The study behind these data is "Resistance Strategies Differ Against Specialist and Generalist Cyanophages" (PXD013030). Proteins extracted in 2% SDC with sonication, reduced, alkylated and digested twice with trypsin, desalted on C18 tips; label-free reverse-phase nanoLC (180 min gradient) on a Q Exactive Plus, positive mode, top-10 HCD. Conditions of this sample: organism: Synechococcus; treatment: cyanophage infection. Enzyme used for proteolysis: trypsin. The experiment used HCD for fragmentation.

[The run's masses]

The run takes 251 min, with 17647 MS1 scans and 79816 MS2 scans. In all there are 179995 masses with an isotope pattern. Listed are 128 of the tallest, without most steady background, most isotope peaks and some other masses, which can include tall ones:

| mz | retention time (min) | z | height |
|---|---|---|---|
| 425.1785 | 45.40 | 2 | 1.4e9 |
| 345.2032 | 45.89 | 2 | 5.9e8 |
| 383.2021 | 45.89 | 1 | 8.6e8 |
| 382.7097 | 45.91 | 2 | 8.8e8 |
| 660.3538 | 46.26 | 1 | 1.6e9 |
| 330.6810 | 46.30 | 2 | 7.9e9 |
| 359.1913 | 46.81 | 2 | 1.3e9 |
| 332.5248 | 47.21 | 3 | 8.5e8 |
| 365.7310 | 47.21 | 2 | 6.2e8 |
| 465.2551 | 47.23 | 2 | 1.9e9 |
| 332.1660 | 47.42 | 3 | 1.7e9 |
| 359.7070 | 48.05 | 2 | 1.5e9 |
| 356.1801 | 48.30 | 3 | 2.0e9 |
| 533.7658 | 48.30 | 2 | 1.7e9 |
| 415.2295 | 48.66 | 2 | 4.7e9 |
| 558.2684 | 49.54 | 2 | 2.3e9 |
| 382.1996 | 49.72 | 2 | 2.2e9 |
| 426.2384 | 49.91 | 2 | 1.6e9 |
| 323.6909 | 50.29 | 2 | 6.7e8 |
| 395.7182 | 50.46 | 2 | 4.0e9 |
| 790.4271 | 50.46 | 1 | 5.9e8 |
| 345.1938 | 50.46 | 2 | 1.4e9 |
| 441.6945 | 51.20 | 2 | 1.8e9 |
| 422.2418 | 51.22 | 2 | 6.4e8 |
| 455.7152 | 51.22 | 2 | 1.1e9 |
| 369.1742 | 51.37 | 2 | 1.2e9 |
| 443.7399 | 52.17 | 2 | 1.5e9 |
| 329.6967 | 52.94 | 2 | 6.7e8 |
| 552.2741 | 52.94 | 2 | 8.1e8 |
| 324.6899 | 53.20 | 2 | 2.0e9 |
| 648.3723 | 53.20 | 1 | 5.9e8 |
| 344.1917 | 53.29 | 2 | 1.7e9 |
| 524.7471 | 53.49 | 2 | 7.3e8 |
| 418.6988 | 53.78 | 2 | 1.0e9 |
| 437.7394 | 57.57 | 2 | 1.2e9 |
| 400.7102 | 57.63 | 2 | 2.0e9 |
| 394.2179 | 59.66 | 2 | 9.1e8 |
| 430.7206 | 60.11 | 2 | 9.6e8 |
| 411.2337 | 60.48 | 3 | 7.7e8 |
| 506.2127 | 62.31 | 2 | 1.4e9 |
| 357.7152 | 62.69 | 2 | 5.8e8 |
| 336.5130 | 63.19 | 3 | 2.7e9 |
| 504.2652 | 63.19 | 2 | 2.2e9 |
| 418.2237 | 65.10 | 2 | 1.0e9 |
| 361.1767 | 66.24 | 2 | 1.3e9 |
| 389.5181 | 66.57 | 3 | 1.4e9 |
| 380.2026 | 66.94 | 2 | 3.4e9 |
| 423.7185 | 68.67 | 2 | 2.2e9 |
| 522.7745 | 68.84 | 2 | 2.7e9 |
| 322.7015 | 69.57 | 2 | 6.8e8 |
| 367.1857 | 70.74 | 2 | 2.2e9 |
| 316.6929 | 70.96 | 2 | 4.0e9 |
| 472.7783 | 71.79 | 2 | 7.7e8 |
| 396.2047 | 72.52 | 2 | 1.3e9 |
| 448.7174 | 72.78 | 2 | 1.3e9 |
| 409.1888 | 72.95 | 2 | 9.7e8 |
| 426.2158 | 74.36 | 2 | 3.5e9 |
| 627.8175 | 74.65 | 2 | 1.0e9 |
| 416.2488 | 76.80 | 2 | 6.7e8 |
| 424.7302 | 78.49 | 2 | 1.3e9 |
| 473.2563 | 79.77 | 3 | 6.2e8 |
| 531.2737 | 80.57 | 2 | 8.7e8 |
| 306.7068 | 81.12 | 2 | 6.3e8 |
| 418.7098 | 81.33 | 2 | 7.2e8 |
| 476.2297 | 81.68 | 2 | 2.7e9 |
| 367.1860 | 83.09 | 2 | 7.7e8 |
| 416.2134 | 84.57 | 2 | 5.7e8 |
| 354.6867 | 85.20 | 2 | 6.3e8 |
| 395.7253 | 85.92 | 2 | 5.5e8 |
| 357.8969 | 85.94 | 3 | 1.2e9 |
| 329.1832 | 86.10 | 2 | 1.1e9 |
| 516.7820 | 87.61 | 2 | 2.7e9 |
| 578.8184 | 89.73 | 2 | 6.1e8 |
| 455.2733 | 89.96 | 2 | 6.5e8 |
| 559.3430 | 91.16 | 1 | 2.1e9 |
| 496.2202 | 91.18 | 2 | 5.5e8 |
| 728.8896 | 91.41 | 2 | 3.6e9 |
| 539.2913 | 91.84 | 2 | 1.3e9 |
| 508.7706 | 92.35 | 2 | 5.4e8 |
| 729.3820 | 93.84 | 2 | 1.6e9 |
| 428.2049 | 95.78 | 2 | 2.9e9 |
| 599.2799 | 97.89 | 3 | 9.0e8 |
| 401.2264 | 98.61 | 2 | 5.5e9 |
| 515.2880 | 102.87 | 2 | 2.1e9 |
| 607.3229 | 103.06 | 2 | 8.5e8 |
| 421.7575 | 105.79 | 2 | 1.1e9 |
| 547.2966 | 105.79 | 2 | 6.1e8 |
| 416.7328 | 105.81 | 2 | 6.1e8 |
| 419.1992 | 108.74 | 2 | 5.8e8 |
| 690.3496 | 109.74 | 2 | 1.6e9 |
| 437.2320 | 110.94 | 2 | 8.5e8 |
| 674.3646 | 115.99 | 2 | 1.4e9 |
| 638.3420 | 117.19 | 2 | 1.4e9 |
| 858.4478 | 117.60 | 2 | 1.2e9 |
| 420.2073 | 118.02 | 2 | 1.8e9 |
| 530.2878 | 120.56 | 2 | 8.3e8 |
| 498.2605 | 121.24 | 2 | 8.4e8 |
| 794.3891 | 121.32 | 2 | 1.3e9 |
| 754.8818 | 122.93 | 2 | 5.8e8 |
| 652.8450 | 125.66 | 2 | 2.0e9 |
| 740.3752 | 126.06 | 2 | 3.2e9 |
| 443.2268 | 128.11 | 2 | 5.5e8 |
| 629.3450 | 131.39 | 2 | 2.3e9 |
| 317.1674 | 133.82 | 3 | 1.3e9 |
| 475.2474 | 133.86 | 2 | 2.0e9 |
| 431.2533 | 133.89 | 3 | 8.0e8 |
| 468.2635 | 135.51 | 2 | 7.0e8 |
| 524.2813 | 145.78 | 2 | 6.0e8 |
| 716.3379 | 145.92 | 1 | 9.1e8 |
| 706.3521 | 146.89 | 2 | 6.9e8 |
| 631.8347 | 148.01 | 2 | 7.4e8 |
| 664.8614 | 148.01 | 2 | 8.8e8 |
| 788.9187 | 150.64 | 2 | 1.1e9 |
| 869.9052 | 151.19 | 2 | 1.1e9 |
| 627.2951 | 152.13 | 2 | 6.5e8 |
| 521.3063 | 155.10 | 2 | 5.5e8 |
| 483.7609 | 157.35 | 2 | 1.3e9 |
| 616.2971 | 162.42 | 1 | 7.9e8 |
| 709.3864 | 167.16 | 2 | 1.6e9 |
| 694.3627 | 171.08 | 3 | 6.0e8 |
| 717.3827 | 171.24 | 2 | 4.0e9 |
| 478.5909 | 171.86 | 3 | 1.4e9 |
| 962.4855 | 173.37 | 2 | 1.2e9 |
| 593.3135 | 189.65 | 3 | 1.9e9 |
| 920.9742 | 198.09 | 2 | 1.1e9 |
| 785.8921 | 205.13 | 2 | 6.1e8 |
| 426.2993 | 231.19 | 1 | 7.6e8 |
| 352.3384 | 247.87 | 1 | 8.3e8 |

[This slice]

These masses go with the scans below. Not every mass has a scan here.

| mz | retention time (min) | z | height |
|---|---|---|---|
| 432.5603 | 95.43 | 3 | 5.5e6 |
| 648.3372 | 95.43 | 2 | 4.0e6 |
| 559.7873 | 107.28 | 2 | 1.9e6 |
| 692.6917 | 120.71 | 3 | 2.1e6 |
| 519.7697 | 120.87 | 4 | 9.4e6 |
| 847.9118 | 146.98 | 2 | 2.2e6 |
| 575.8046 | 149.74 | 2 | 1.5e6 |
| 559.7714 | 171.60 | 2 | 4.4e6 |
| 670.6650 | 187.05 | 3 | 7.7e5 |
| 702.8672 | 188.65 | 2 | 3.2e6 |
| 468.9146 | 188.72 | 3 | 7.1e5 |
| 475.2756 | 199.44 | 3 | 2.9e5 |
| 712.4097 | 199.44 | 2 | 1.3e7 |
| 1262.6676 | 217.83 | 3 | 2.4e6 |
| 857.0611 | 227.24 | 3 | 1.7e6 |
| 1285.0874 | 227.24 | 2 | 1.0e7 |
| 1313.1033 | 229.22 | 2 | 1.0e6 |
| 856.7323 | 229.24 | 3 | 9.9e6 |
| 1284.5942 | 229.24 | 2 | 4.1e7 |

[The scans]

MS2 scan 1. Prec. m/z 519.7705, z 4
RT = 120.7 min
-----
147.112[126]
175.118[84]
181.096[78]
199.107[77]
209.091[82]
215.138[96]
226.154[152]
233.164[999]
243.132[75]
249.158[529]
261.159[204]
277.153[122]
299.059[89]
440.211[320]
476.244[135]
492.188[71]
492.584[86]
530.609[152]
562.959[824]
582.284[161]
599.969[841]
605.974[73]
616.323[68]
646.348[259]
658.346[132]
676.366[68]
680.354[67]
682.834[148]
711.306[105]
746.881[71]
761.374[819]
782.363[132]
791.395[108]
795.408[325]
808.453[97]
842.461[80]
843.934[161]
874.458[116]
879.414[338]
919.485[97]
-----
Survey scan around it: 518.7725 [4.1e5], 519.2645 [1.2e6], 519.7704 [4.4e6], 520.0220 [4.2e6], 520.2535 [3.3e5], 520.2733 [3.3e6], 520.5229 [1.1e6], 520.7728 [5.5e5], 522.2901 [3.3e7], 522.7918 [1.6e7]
Explained peaks: y1+ at 147.112 | y6+ at 582.284 | y8+ at 782.363 | y9+ at 879.414 | y9++ at 440.211 | y13++ at 682.834 | y14++ at 746.881 | y15++ at 795.408 | y15+++ at 530.609 | y16++ at 843.934 | y16+++ at 562.959 | y17+++ at 605.974 | b2+ at 261.159 | b7-NH3+ at 808.453 | a2+ at 233.164 | int IE-CO at 215.138 | int PK at 226.154 | int IE at 243.132 | int PPKLED at 680.354
Ranking:
#1 FIEPPKLEDKPAESGGYAK, 0.99

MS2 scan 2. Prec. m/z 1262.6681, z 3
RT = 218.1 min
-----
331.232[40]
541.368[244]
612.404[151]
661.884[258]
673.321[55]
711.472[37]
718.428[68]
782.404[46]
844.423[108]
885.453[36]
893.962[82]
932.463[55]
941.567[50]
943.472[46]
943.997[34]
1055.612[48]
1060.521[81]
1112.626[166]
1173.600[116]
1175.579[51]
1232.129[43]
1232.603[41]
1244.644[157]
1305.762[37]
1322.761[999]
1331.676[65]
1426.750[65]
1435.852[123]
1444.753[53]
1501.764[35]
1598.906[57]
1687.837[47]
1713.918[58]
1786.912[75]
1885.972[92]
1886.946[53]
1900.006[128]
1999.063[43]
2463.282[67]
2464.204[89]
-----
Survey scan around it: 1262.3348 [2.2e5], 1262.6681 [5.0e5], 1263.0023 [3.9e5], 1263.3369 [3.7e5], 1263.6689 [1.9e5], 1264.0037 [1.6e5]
Explained peaks: nothing assigned
Ranking: no peptide assigned

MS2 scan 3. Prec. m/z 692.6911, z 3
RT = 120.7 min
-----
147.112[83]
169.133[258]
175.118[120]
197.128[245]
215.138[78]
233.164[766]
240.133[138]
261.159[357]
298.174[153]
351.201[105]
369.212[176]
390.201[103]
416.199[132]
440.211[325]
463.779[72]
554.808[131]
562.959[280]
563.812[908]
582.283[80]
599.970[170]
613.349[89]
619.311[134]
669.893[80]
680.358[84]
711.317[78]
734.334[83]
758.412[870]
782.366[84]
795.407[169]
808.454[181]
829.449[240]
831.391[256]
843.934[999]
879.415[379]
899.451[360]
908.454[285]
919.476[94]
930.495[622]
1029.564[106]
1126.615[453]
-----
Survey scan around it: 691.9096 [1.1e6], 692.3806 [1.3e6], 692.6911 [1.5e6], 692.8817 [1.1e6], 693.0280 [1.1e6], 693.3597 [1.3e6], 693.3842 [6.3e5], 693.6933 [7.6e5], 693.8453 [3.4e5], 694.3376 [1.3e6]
Same neutral mass as scan 1, in a different charge state and at about the same time. Shared peaks include scan 1's y1+, y6+, y8+, y9+, y9++, y15++, y16++ and y16+++.
Explained peaks: y1+ at 147.112 | y6+ at 582.283 | y8+ at 782.366 | y9+ at 879.415 | y9++ at 440.211 | y15++ at 795.407 | y16++ at 843.934 | y16+++ at 562.959 | y17++ at 908.454 | b2+ at 261.159 | b3+ at 390.201 | y17-H2O++ at 899.451 | b7-NH3+ at 808.454 | a2+ at 233.164 | int PPKLED at 680.358
Ranking:
#1 FIEPPKLEDKPAESGGYAK, 0.90

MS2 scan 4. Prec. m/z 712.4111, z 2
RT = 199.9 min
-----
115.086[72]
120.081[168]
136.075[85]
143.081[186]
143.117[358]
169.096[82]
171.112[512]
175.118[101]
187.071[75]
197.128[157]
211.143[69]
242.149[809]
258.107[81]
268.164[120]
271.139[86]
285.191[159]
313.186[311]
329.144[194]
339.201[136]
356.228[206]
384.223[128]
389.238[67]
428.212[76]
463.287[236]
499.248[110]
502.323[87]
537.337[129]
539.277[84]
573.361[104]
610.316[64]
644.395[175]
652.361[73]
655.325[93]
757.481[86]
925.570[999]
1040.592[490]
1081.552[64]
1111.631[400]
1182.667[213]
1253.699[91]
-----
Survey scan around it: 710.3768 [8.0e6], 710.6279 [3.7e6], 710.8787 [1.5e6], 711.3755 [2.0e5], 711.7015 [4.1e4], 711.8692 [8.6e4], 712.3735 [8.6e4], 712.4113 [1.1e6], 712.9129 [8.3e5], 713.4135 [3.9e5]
Explained peaks: y3+ at 389.238 | y4+ at 502.323 | y5+ at 573.361 | y6+ at 644.395 | y7+ at 757.481 | y9+ at 925.570 | y9++ at 463.287 | y10+ at 1040.592 | y11+ at 1111.631 | y12+ at 1182.667 | y13+ at 1253.699 | b2+ at 171.112 | b3+ at 242.149 | b4+ at 313.186 | b5+ at 384.223 | b6+ at 499.248 | a2+ at 143.117 | a4+ at 285.191 | a5+ at 356.228 | int AA-CO at 115.086 | int AA at 143.081 | int PA at 169.096 | int AD at 187.071 | int AAD at 258.107 | int AAAD at 329.144 | int PAIAAL at 537.337
Ranking:
#1 GLAAADPAIAALIEK, 0.99

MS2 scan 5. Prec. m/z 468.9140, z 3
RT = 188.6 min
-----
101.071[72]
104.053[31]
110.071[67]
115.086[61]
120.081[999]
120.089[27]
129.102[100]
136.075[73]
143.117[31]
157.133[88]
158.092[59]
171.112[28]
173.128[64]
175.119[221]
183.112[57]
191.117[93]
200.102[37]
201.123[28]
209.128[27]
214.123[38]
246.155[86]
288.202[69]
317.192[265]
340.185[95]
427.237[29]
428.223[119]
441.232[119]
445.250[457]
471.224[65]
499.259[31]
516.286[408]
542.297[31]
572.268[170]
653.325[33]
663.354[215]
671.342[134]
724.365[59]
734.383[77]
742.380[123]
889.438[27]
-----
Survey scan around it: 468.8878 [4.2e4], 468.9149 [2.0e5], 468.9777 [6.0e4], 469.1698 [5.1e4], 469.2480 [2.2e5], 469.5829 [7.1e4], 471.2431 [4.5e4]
Explained peaks: y1+ at 175.119 | y2+ at 246.155 | y3+ at 317.192 | y4+ at 445.250 | y5+ at 516.286 | y6+ at 663.354 | y7+ at 734.383 | b4+ at 441.232 | b5+ at 572.268 | b6+ at 671.342 | b7+ at 742.380 | b8+ at 889.438 | y1-NH3+ at 158.092 | y4-H2O+ at 427.237 | y4-NH3+ at 428.223 | y5-NH3+ at 499.259 | b6-H2O+ at 653.325 | b7-H2O+ at 724.365 | a2+ at 171.112 | int AQ at 200.102 | int PLE at 340.185 | int PLEM at 471.224 | Imm-Q at 101.071 | Imm-M at 104.053 | Imm-F at 120.081
Ranking:
#1 TPLEMVAFAQAAR, 0.99

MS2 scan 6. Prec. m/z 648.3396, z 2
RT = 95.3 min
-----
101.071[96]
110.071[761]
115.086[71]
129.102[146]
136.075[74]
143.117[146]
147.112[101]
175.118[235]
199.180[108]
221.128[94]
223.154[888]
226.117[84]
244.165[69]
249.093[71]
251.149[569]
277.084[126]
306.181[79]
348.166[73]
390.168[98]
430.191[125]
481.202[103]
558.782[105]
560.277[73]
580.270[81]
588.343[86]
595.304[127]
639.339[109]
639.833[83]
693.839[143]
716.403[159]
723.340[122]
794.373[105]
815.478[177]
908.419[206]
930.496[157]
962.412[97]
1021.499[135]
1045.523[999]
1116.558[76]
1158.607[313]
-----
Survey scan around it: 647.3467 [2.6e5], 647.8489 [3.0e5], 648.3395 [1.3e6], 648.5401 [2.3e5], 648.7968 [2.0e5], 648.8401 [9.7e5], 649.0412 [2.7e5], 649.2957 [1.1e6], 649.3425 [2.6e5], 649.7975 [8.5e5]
Explained peaks: y1+ at 175.118 | y5+ at 588.343 | y6+ at 716.403 | y7+ at 815.478 | y8+ at 930.496 | y9+ at 1045.523 | y10+ at 1158.607 | b2+ at 251.149 | b4+ at 481.202 | b5+ at 580.270 | b3-H2O+ at 348.166 | a2+ at 223.154 | Imm-Q at 101.071 | Imm-H at 110.071
Ranking:
#1 HIDDVQATLQR, 0.99
Apparently also in the isolation window: M(+15.99)ELNAYQDAAR (2+), giving b2+ at 277.084 | b3+ at 390.168 | y5+ at 560.277 | y6+ at 723.340 | y7+ at 794.373 | y8+ at 908.419 | y9+ at 1021.499

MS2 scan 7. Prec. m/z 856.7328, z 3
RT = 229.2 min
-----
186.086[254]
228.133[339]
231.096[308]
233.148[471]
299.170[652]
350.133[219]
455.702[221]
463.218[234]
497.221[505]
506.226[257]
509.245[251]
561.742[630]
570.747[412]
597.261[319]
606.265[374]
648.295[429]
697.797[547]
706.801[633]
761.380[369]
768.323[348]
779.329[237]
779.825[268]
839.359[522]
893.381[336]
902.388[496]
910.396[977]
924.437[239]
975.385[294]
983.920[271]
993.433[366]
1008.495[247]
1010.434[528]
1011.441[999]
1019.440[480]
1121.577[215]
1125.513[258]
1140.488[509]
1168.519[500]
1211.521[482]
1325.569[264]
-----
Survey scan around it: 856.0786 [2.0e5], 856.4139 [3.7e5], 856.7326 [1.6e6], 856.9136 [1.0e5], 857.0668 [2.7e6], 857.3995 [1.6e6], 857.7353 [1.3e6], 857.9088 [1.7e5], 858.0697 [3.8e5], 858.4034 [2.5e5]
Explained peaks: y2+ at 233.148 | b5+ at 509.245 | b8+ at 768.323 | b9+ at 839.359 | b10+ at 910.396 | b10++ at 455.702 | b11+ at 1011.441 | b11++ at 506.226 | b12+ at 1140.488 | b12++ at 570.747 | b13+ at 1211.521 | b13++ at 606.265 | b14+ at 1325.569 | b15++ at 706.801 | b18++ at 902.388 | b19++ at 983.920 | b20++ at 1019.440 | b23++ at 1168.519 | b11-H2O+ at 993.433 | b11-H2O++ at 497.221 | b12-H2O++ at 561.742 | b13-H2O++ at 597.261 | b15-H2O++ at 697.797 | b16-H2O++ at 779.329 | b16-NH3++ at 779.825 | b20-H2O++ at 1010.434 | int AN at 186.086 | int IN at 228.133 | int TE at 231.096 | int AIN at 299.170 | int DYA at 350.133 | int IDYA at 463.218
Ranking:
#1 SNHGLSGDAATEANSYIDYAINALT, 0.99

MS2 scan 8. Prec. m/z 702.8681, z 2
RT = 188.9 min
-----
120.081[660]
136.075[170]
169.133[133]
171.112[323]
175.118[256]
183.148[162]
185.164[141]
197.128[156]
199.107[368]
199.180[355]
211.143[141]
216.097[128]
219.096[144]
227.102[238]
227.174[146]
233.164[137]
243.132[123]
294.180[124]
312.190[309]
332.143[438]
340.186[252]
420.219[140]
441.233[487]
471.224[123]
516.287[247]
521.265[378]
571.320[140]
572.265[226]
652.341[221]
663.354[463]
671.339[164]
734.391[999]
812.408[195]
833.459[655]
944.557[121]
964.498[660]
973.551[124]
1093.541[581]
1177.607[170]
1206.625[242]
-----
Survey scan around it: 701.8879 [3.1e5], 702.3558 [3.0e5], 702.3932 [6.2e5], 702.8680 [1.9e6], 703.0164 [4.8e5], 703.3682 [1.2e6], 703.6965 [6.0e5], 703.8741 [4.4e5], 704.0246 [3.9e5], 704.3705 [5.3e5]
The same neutral mass as scan 5, in a different charge state and at about the same time. Shared peaks include that scan's b4+, b6+, y1+, y5+, y6+ and y7+.
Explained peaks: y1+ at 175.118 | y5+ at 516.287 | y6+ at 663.354 | y7+ at 734.391 | y8+ at 833.459 | y9+ at 964.498 | y10+ at 1093.541 | y11+ at 1206.625 | y12++ at 652.341 | b2+ at 199.107 | b3+ at 312.190 | b4+ at 441.233 | b6+ at 671.339 | b3-H2O+ at 294.180 | a2+ at 171.112 | int PL-CO at 183.148 | int PL at 211.143 | int LE at 243.132 | int PLE at 340.186 | int PLEM at 471.224 | Imm-F at 120.081
Ranking:
#1 TPLEMVAFAQAAR, 0.99

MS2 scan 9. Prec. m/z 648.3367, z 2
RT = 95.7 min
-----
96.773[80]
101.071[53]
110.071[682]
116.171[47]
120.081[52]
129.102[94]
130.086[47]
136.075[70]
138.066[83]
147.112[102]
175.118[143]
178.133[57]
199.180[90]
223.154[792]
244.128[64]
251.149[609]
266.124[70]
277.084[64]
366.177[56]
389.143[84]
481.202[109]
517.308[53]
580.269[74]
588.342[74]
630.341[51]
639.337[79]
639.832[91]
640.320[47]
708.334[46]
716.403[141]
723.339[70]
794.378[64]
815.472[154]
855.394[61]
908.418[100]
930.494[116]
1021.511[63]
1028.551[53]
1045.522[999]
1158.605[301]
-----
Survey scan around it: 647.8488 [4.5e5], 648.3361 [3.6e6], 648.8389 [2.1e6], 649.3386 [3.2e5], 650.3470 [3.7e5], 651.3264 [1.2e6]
The same precursor as scan 6 and at about the same time. The peaks in common include that scan's b5+, y1+, y5+, y6+, y7+, y8+, y9+ and y10+.
Explained peaks: y1+ at 175.118 | y4+ at 517.308 | y5+ at 588.342 | y6+ at 716.403 | y7+ at 815.472 | y8+ at 930.494 | y9+ at 1045.522 | y10+ at 1158.605 | b2+ at 251.149 | b3+ at 366.177 | b4+ at 481.202 | b5+ at 580.269 | b6+ at 708.334 | a2+ at 223.154 | p-H2O++ at 639.337 | Imm-Q at 101.071 | Imm-H at 110.071
Ranking:
#1 HIDDVQATLQR, 0.99

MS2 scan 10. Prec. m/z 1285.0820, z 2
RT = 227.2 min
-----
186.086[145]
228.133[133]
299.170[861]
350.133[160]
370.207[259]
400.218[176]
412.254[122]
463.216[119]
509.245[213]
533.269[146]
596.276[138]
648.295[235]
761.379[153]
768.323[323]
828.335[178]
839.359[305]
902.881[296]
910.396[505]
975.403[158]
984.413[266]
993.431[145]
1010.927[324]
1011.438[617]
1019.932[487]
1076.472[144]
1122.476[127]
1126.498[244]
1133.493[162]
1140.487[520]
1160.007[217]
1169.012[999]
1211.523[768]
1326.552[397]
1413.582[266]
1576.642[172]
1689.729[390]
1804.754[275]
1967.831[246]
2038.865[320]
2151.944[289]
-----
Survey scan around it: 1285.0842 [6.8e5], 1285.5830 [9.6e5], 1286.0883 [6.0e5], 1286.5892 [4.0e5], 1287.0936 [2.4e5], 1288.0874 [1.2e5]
Relative to scan 7, the neutral mass is about 0.97 Da heavier. The peaks in common include scan 7's b5+, b8+, b9+, b10+, b11+, b12+ and b13+. Moved by the same mass, divided by the ion's charge: scan 7's b14+ to 1326.552, b18++ to 902.881, b19++ to 984.413, b20++ to 1019.932, b23++ to 1169.012.
Explained peaks: b5+ at 509.245 | b6+ at 596.276 | b8+ at 768.323 | b9+ at 839.359 | b10+ at 910.396 | b11+ at 1011.438 | b12+ at 1140.487 | b13+ at 1211.523 | b14+ at 1326.552 | b15+ at 1413.582 | b16+ at 1576.642 | b17+ at 1689.729 | b18+ at 1804.754 | b18++ at 902.881 | b19+ at 1967.831 | b19++ at 984.413 | b20+ at 2038.865 | b20++ at 1019.932 | b21+ at 2151.944 | b21++ at 1076.472 | b22++ at 1133.493 | b23++ at 1169.012 | y4-H2O+ at 400.218 | b11-H2O+ at 993.431 | b12-H2O+ at 1122.476 | b19-H2O++ at 975.403 | b20-H2O++ at 1010.927 | b23-H2O++ at 1160.007 | int NA at 186.086 | int IN at 228.133 | int AIN at 299.170 | int DYA at 350.133 | int AINA at 370.207 | int INAL at 412.254 | int IDYA at 463.216
Ranking:
#1 SNHGLSGDAATEAN(+0.98)SYIDYAINALT, 0.99

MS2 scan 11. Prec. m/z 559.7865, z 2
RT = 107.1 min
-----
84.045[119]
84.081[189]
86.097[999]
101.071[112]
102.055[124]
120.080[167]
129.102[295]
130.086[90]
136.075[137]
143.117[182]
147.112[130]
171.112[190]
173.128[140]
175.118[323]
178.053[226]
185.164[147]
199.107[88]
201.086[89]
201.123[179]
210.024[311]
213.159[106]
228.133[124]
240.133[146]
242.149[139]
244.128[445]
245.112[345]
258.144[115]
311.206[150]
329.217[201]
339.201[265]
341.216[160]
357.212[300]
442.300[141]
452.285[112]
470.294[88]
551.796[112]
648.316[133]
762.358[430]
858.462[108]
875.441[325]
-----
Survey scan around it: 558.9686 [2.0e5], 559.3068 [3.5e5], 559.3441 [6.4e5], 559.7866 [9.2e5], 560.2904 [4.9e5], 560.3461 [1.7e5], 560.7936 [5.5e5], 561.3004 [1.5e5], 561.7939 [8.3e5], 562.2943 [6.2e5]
Explained peaks: y1+ at 147.112 | y6+ at 648.316 | y7+ at 762.358 | y8+ at 875.441 | b3+ at 244.128 | b4+ at 357.212 | y1-H2O+ at 129.102 | y1-NH3+ at 130.086 | y3-H2O+ at 329.217 | b4-H2O+ at 339.201 | int LS-CO at 173.128 | int VI-CO at 185.164 | int LS at 201.123 | int VI at 213.159 | int IN at 228.133 | Imm-K-NH3 at 84.081 | Imm-L/I at 86.097
Ranking:
#1 SGVINADDLSK, 0.85

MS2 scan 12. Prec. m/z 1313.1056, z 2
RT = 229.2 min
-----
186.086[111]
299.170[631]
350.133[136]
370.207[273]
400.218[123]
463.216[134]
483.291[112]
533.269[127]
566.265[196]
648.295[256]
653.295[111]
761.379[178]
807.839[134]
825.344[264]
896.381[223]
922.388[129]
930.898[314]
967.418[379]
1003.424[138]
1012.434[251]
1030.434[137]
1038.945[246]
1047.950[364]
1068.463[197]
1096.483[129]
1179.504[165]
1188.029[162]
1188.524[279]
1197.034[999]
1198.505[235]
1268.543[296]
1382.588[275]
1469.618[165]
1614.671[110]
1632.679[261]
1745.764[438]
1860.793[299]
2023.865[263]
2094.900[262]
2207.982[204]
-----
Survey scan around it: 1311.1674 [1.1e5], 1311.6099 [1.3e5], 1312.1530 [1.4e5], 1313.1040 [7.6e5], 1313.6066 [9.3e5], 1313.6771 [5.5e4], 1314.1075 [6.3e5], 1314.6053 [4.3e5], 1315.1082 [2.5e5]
Against scan 7, this peptide measures about 57.02 Da heavier. Moved by the same mass: that scan's b5+ to 566.265, b8+ to 825.344, b9+ to 896.381, b10+ to 967.418, b11+ to 1068.463.
Explained peaks: b5+ at 566.265 | b6+ at 653.295 | b8+ at 825.344 | b9+ at 896.381 | b10+ at 967.418 | b11+ at 1068.463 | b13+ at 1268.543 | b14+ at 1382.588 | b15+ at 1469.618 | b16+ at 1632.679 | b17+ at 1745.764 | b18+ at 1860.793 | b18++ at 930.898 | b19+ at 2023.865 | b19++ at 1012.434 | b20+ at 2094.900 | b20++ at 1047.950 | b21+ at 2207.982 | b23++ at 1197.034 | y4-H2O+ at 400.218 | b12-H2O+ at 1179.504 | b16-H2O+ at 1614.671 | b16-H2O++ at 807.839 | b18-NH3++ at 922.388 | b19-H2O++ at 1003.424 | b20-H2O++ at 1038.945 | b23-H2O++ at 1188.029 | b23-NH3++ at 1188.524 | int AN at 186.086 | int AIN at 299.170 | int DYA at 350.133 | int AINA at 370.207 | int IDYA at 463.216
Ranking:
#1 SNH(+57.02)GLSGDAATEANSYIDYAINALT, 0.60

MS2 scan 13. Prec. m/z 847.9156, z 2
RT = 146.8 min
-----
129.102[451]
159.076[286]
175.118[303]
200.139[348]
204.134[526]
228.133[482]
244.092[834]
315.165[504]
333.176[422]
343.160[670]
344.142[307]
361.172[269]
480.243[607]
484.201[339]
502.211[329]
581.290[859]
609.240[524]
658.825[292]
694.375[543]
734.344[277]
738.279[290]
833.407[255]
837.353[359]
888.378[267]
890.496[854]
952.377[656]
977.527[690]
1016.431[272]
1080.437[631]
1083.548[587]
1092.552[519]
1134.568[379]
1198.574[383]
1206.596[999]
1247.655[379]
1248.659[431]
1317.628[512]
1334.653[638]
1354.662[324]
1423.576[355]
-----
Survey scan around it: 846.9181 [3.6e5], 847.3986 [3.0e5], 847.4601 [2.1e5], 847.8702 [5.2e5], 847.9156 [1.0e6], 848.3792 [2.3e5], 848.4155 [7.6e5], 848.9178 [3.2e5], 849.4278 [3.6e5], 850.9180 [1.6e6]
Explained peaks: y2+ at 204.134 | y3+ at 333.176 | y4+ at 480.243 | y5+ at 581.290 | y6+ at 694.375 | y8+ at 890.496 | y9+ at 977.527 | y10+ at 1092.552 | y11+ at 1206.596 | y12+ at 1334.653 | b4+ at 361.172 | y1-H2O+ at 129.102 | y3-H2O+ at 315.165 | y12-NH3+ at 1317.628 | y12-H2O++ at 658.825 | b3-H2O+ at 244.092 | b4-H2O+ at 343.160 | int VQ-CO at 200.139 | int VQ at 228.133
Ranking:
#1 SSSVQNDSPVLTFEGK, 0.99

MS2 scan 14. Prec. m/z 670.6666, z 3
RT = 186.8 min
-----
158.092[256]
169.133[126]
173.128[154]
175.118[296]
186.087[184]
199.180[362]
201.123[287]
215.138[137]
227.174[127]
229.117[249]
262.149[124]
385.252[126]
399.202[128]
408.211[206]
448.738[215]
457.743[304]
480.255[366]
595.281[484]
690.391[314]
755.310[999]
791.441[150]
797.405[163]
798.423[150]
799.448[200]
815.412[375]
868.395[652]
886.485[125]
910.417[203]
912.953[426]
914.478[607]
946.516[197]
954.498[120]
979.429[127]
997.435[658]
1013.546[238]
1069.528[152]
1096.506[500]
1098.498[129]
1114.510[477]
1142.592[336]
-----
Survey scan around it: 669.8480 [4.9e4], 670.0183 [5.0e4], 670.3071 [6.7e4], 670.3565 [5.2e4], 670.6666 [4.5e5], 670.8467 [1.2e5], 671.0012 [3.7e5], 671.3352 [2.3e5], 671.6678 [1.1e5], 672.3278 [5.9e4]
Explained peaks: y1+ at 175.118 | y2+ at 262.149 | y4+ at 480.255 | y5+ at 595.281 | y6+ at 755.310 | y7+ at 868.395 | y8+ at 997.435 | y9+ at 1096.506 | y15++ at 912.953 | b2+ at 186.087 | b7+ at 815.412 | b7++ at 408.211 | b8+ at 914.478 | b8++ at 457.743 | b9+ at 1013.546 | b10+ at 1142.592 | y8-H2O+ at 979.429 | b7-H2O+ at 797.405 | b7-H2O++ at 399.202 | b8-H2O++ at 448.738 | a2+ at 158.092 | a8+ at 886.485 | int TV-CO at 173.128 | int TV at 201.123 | int VE at 229.117
Ranking:
#1 NAFRPQTVVELC(+57.02)DAFSR, 0.99

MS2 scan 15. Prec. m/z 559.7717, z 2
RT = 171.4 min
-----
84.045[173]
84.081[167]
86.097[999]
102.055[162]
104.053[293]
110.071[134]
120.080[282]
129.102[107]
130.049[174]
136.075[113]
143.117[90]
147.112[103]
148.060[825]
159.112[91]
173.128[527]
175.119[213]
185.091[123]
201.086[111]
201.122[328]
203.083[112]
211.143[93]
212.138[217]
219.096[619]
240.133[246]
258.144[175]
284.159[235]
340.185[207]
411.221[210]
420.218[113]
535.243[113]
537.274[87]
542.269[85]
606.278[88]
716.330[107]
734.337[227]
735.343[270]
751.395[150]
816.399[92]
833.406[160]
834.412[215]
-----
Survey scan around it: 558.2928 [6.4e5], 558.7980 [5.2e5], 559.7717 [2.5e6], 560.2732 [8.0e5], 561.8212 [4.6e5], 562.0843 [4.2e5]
Explained peaks: y1+ at 148.060 | y2+ at 219.096 | b2+ at 201.122 | b3+ at 258.144 | y1-H2O+ at 130.049 | y2-H2O+ at 201.086 | b3-H2O+ at 240.133 | b8-H2O+ at 751.395 | a2+ at 173.128 | int AM at 203.083 | int PL at 211.143 | int PLE at 340.185 | int PLEA at 411.221 | Imm-E-H2O at 84.045 | Imm-L/I at 86.097 | Imm-E at 102.055 | Imm-M at 104.053
Ranking:
#1 SLGTPLEAMAE, 0.60

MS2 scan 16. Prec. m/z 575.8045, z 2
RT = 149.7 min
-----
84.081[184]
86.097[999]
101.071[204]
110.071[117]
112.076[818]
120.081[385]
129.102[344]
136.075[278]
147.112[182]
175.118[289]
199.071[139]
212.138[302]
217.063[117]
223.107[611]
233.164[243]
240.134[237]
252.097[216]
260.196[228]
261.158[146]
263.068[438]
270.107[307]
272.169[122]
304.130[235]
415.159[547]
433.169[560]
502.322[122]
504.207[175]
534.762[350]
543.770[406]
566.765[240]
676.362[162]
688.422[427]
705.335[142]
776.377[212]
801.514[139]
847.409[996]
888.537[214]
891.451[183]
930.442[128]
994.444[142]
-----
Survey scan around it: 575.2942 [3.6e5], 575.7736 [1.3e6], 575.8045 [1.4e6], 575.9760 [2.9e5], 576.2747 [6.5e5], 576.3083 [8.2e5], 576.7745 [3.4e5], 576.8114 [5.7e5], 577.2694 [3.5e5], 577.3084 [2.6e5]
Explained peaks: y1+ at 147.112 | y2+ at 260.196 | y4+ at 502.322 | y6+ at 688.422 | y8+ at 888.537 | b2+ at 263.068 | y1-H2O+ at 129.102 | b2-CH4SO+ at 199.071 | Imm-K-NH3 at 84.081 | Imm-L/I at 86.097
Ranking:
#1 M(+15.99)DSISVIELK, 0.99

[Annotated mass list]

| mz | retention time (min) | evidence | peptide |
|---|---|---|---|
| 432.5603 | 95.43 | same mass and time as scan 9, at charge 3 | HIDDVQATLQR |
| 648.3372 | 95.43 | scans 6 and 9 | HIDDVQATLQR |
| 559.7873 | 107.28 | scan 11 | SGVINADDLSK |
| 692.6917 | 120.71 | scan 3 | FIEPPKLEDKPAESGGYAK |
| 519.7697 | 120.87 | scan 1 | FIEPPKLEDKPAESGGYAK |
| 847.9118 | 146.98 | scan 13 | SSSVQNDSPVLTFEGK |
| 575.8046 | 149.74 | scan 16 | M(+15.99)DSISVIELK |
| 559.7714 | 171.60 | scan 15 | SLGTPLEAMAE (uncertain) |
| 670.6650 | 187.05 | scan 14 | NAFRPQTVVELC(+57.02)DAFSR |
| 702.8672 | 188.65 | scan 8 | TPLEMVAFAQAAR |
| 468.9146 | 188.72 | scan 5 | TPLEMVAFAQAAR |
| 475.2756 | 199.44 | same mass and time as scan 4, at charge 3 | GLAAADPAIAALIEK |
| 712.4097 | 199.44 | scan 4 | GLAAADPAIAALIEK |
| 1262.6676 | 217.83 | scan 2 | unknown |
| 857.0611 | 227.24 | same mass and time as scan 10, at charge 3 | SNHGLSGDAATEAN(+0.98)SYIDYAINALT |
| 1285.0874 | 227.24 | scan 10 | SNHGLSGDAATEAN(+0.98)SYIDYAINALT |
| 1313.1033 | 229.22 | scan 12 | SNH(+57.02)GLSGDAATEANSYIDYAINALT (uncertain) |
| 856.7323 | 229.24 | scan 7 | SNHGLSGDAATEANSYIDYAINALT |
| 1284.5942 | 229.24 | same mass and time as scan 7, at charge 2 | SNHGLSGDAATEANSYIDYAINALT |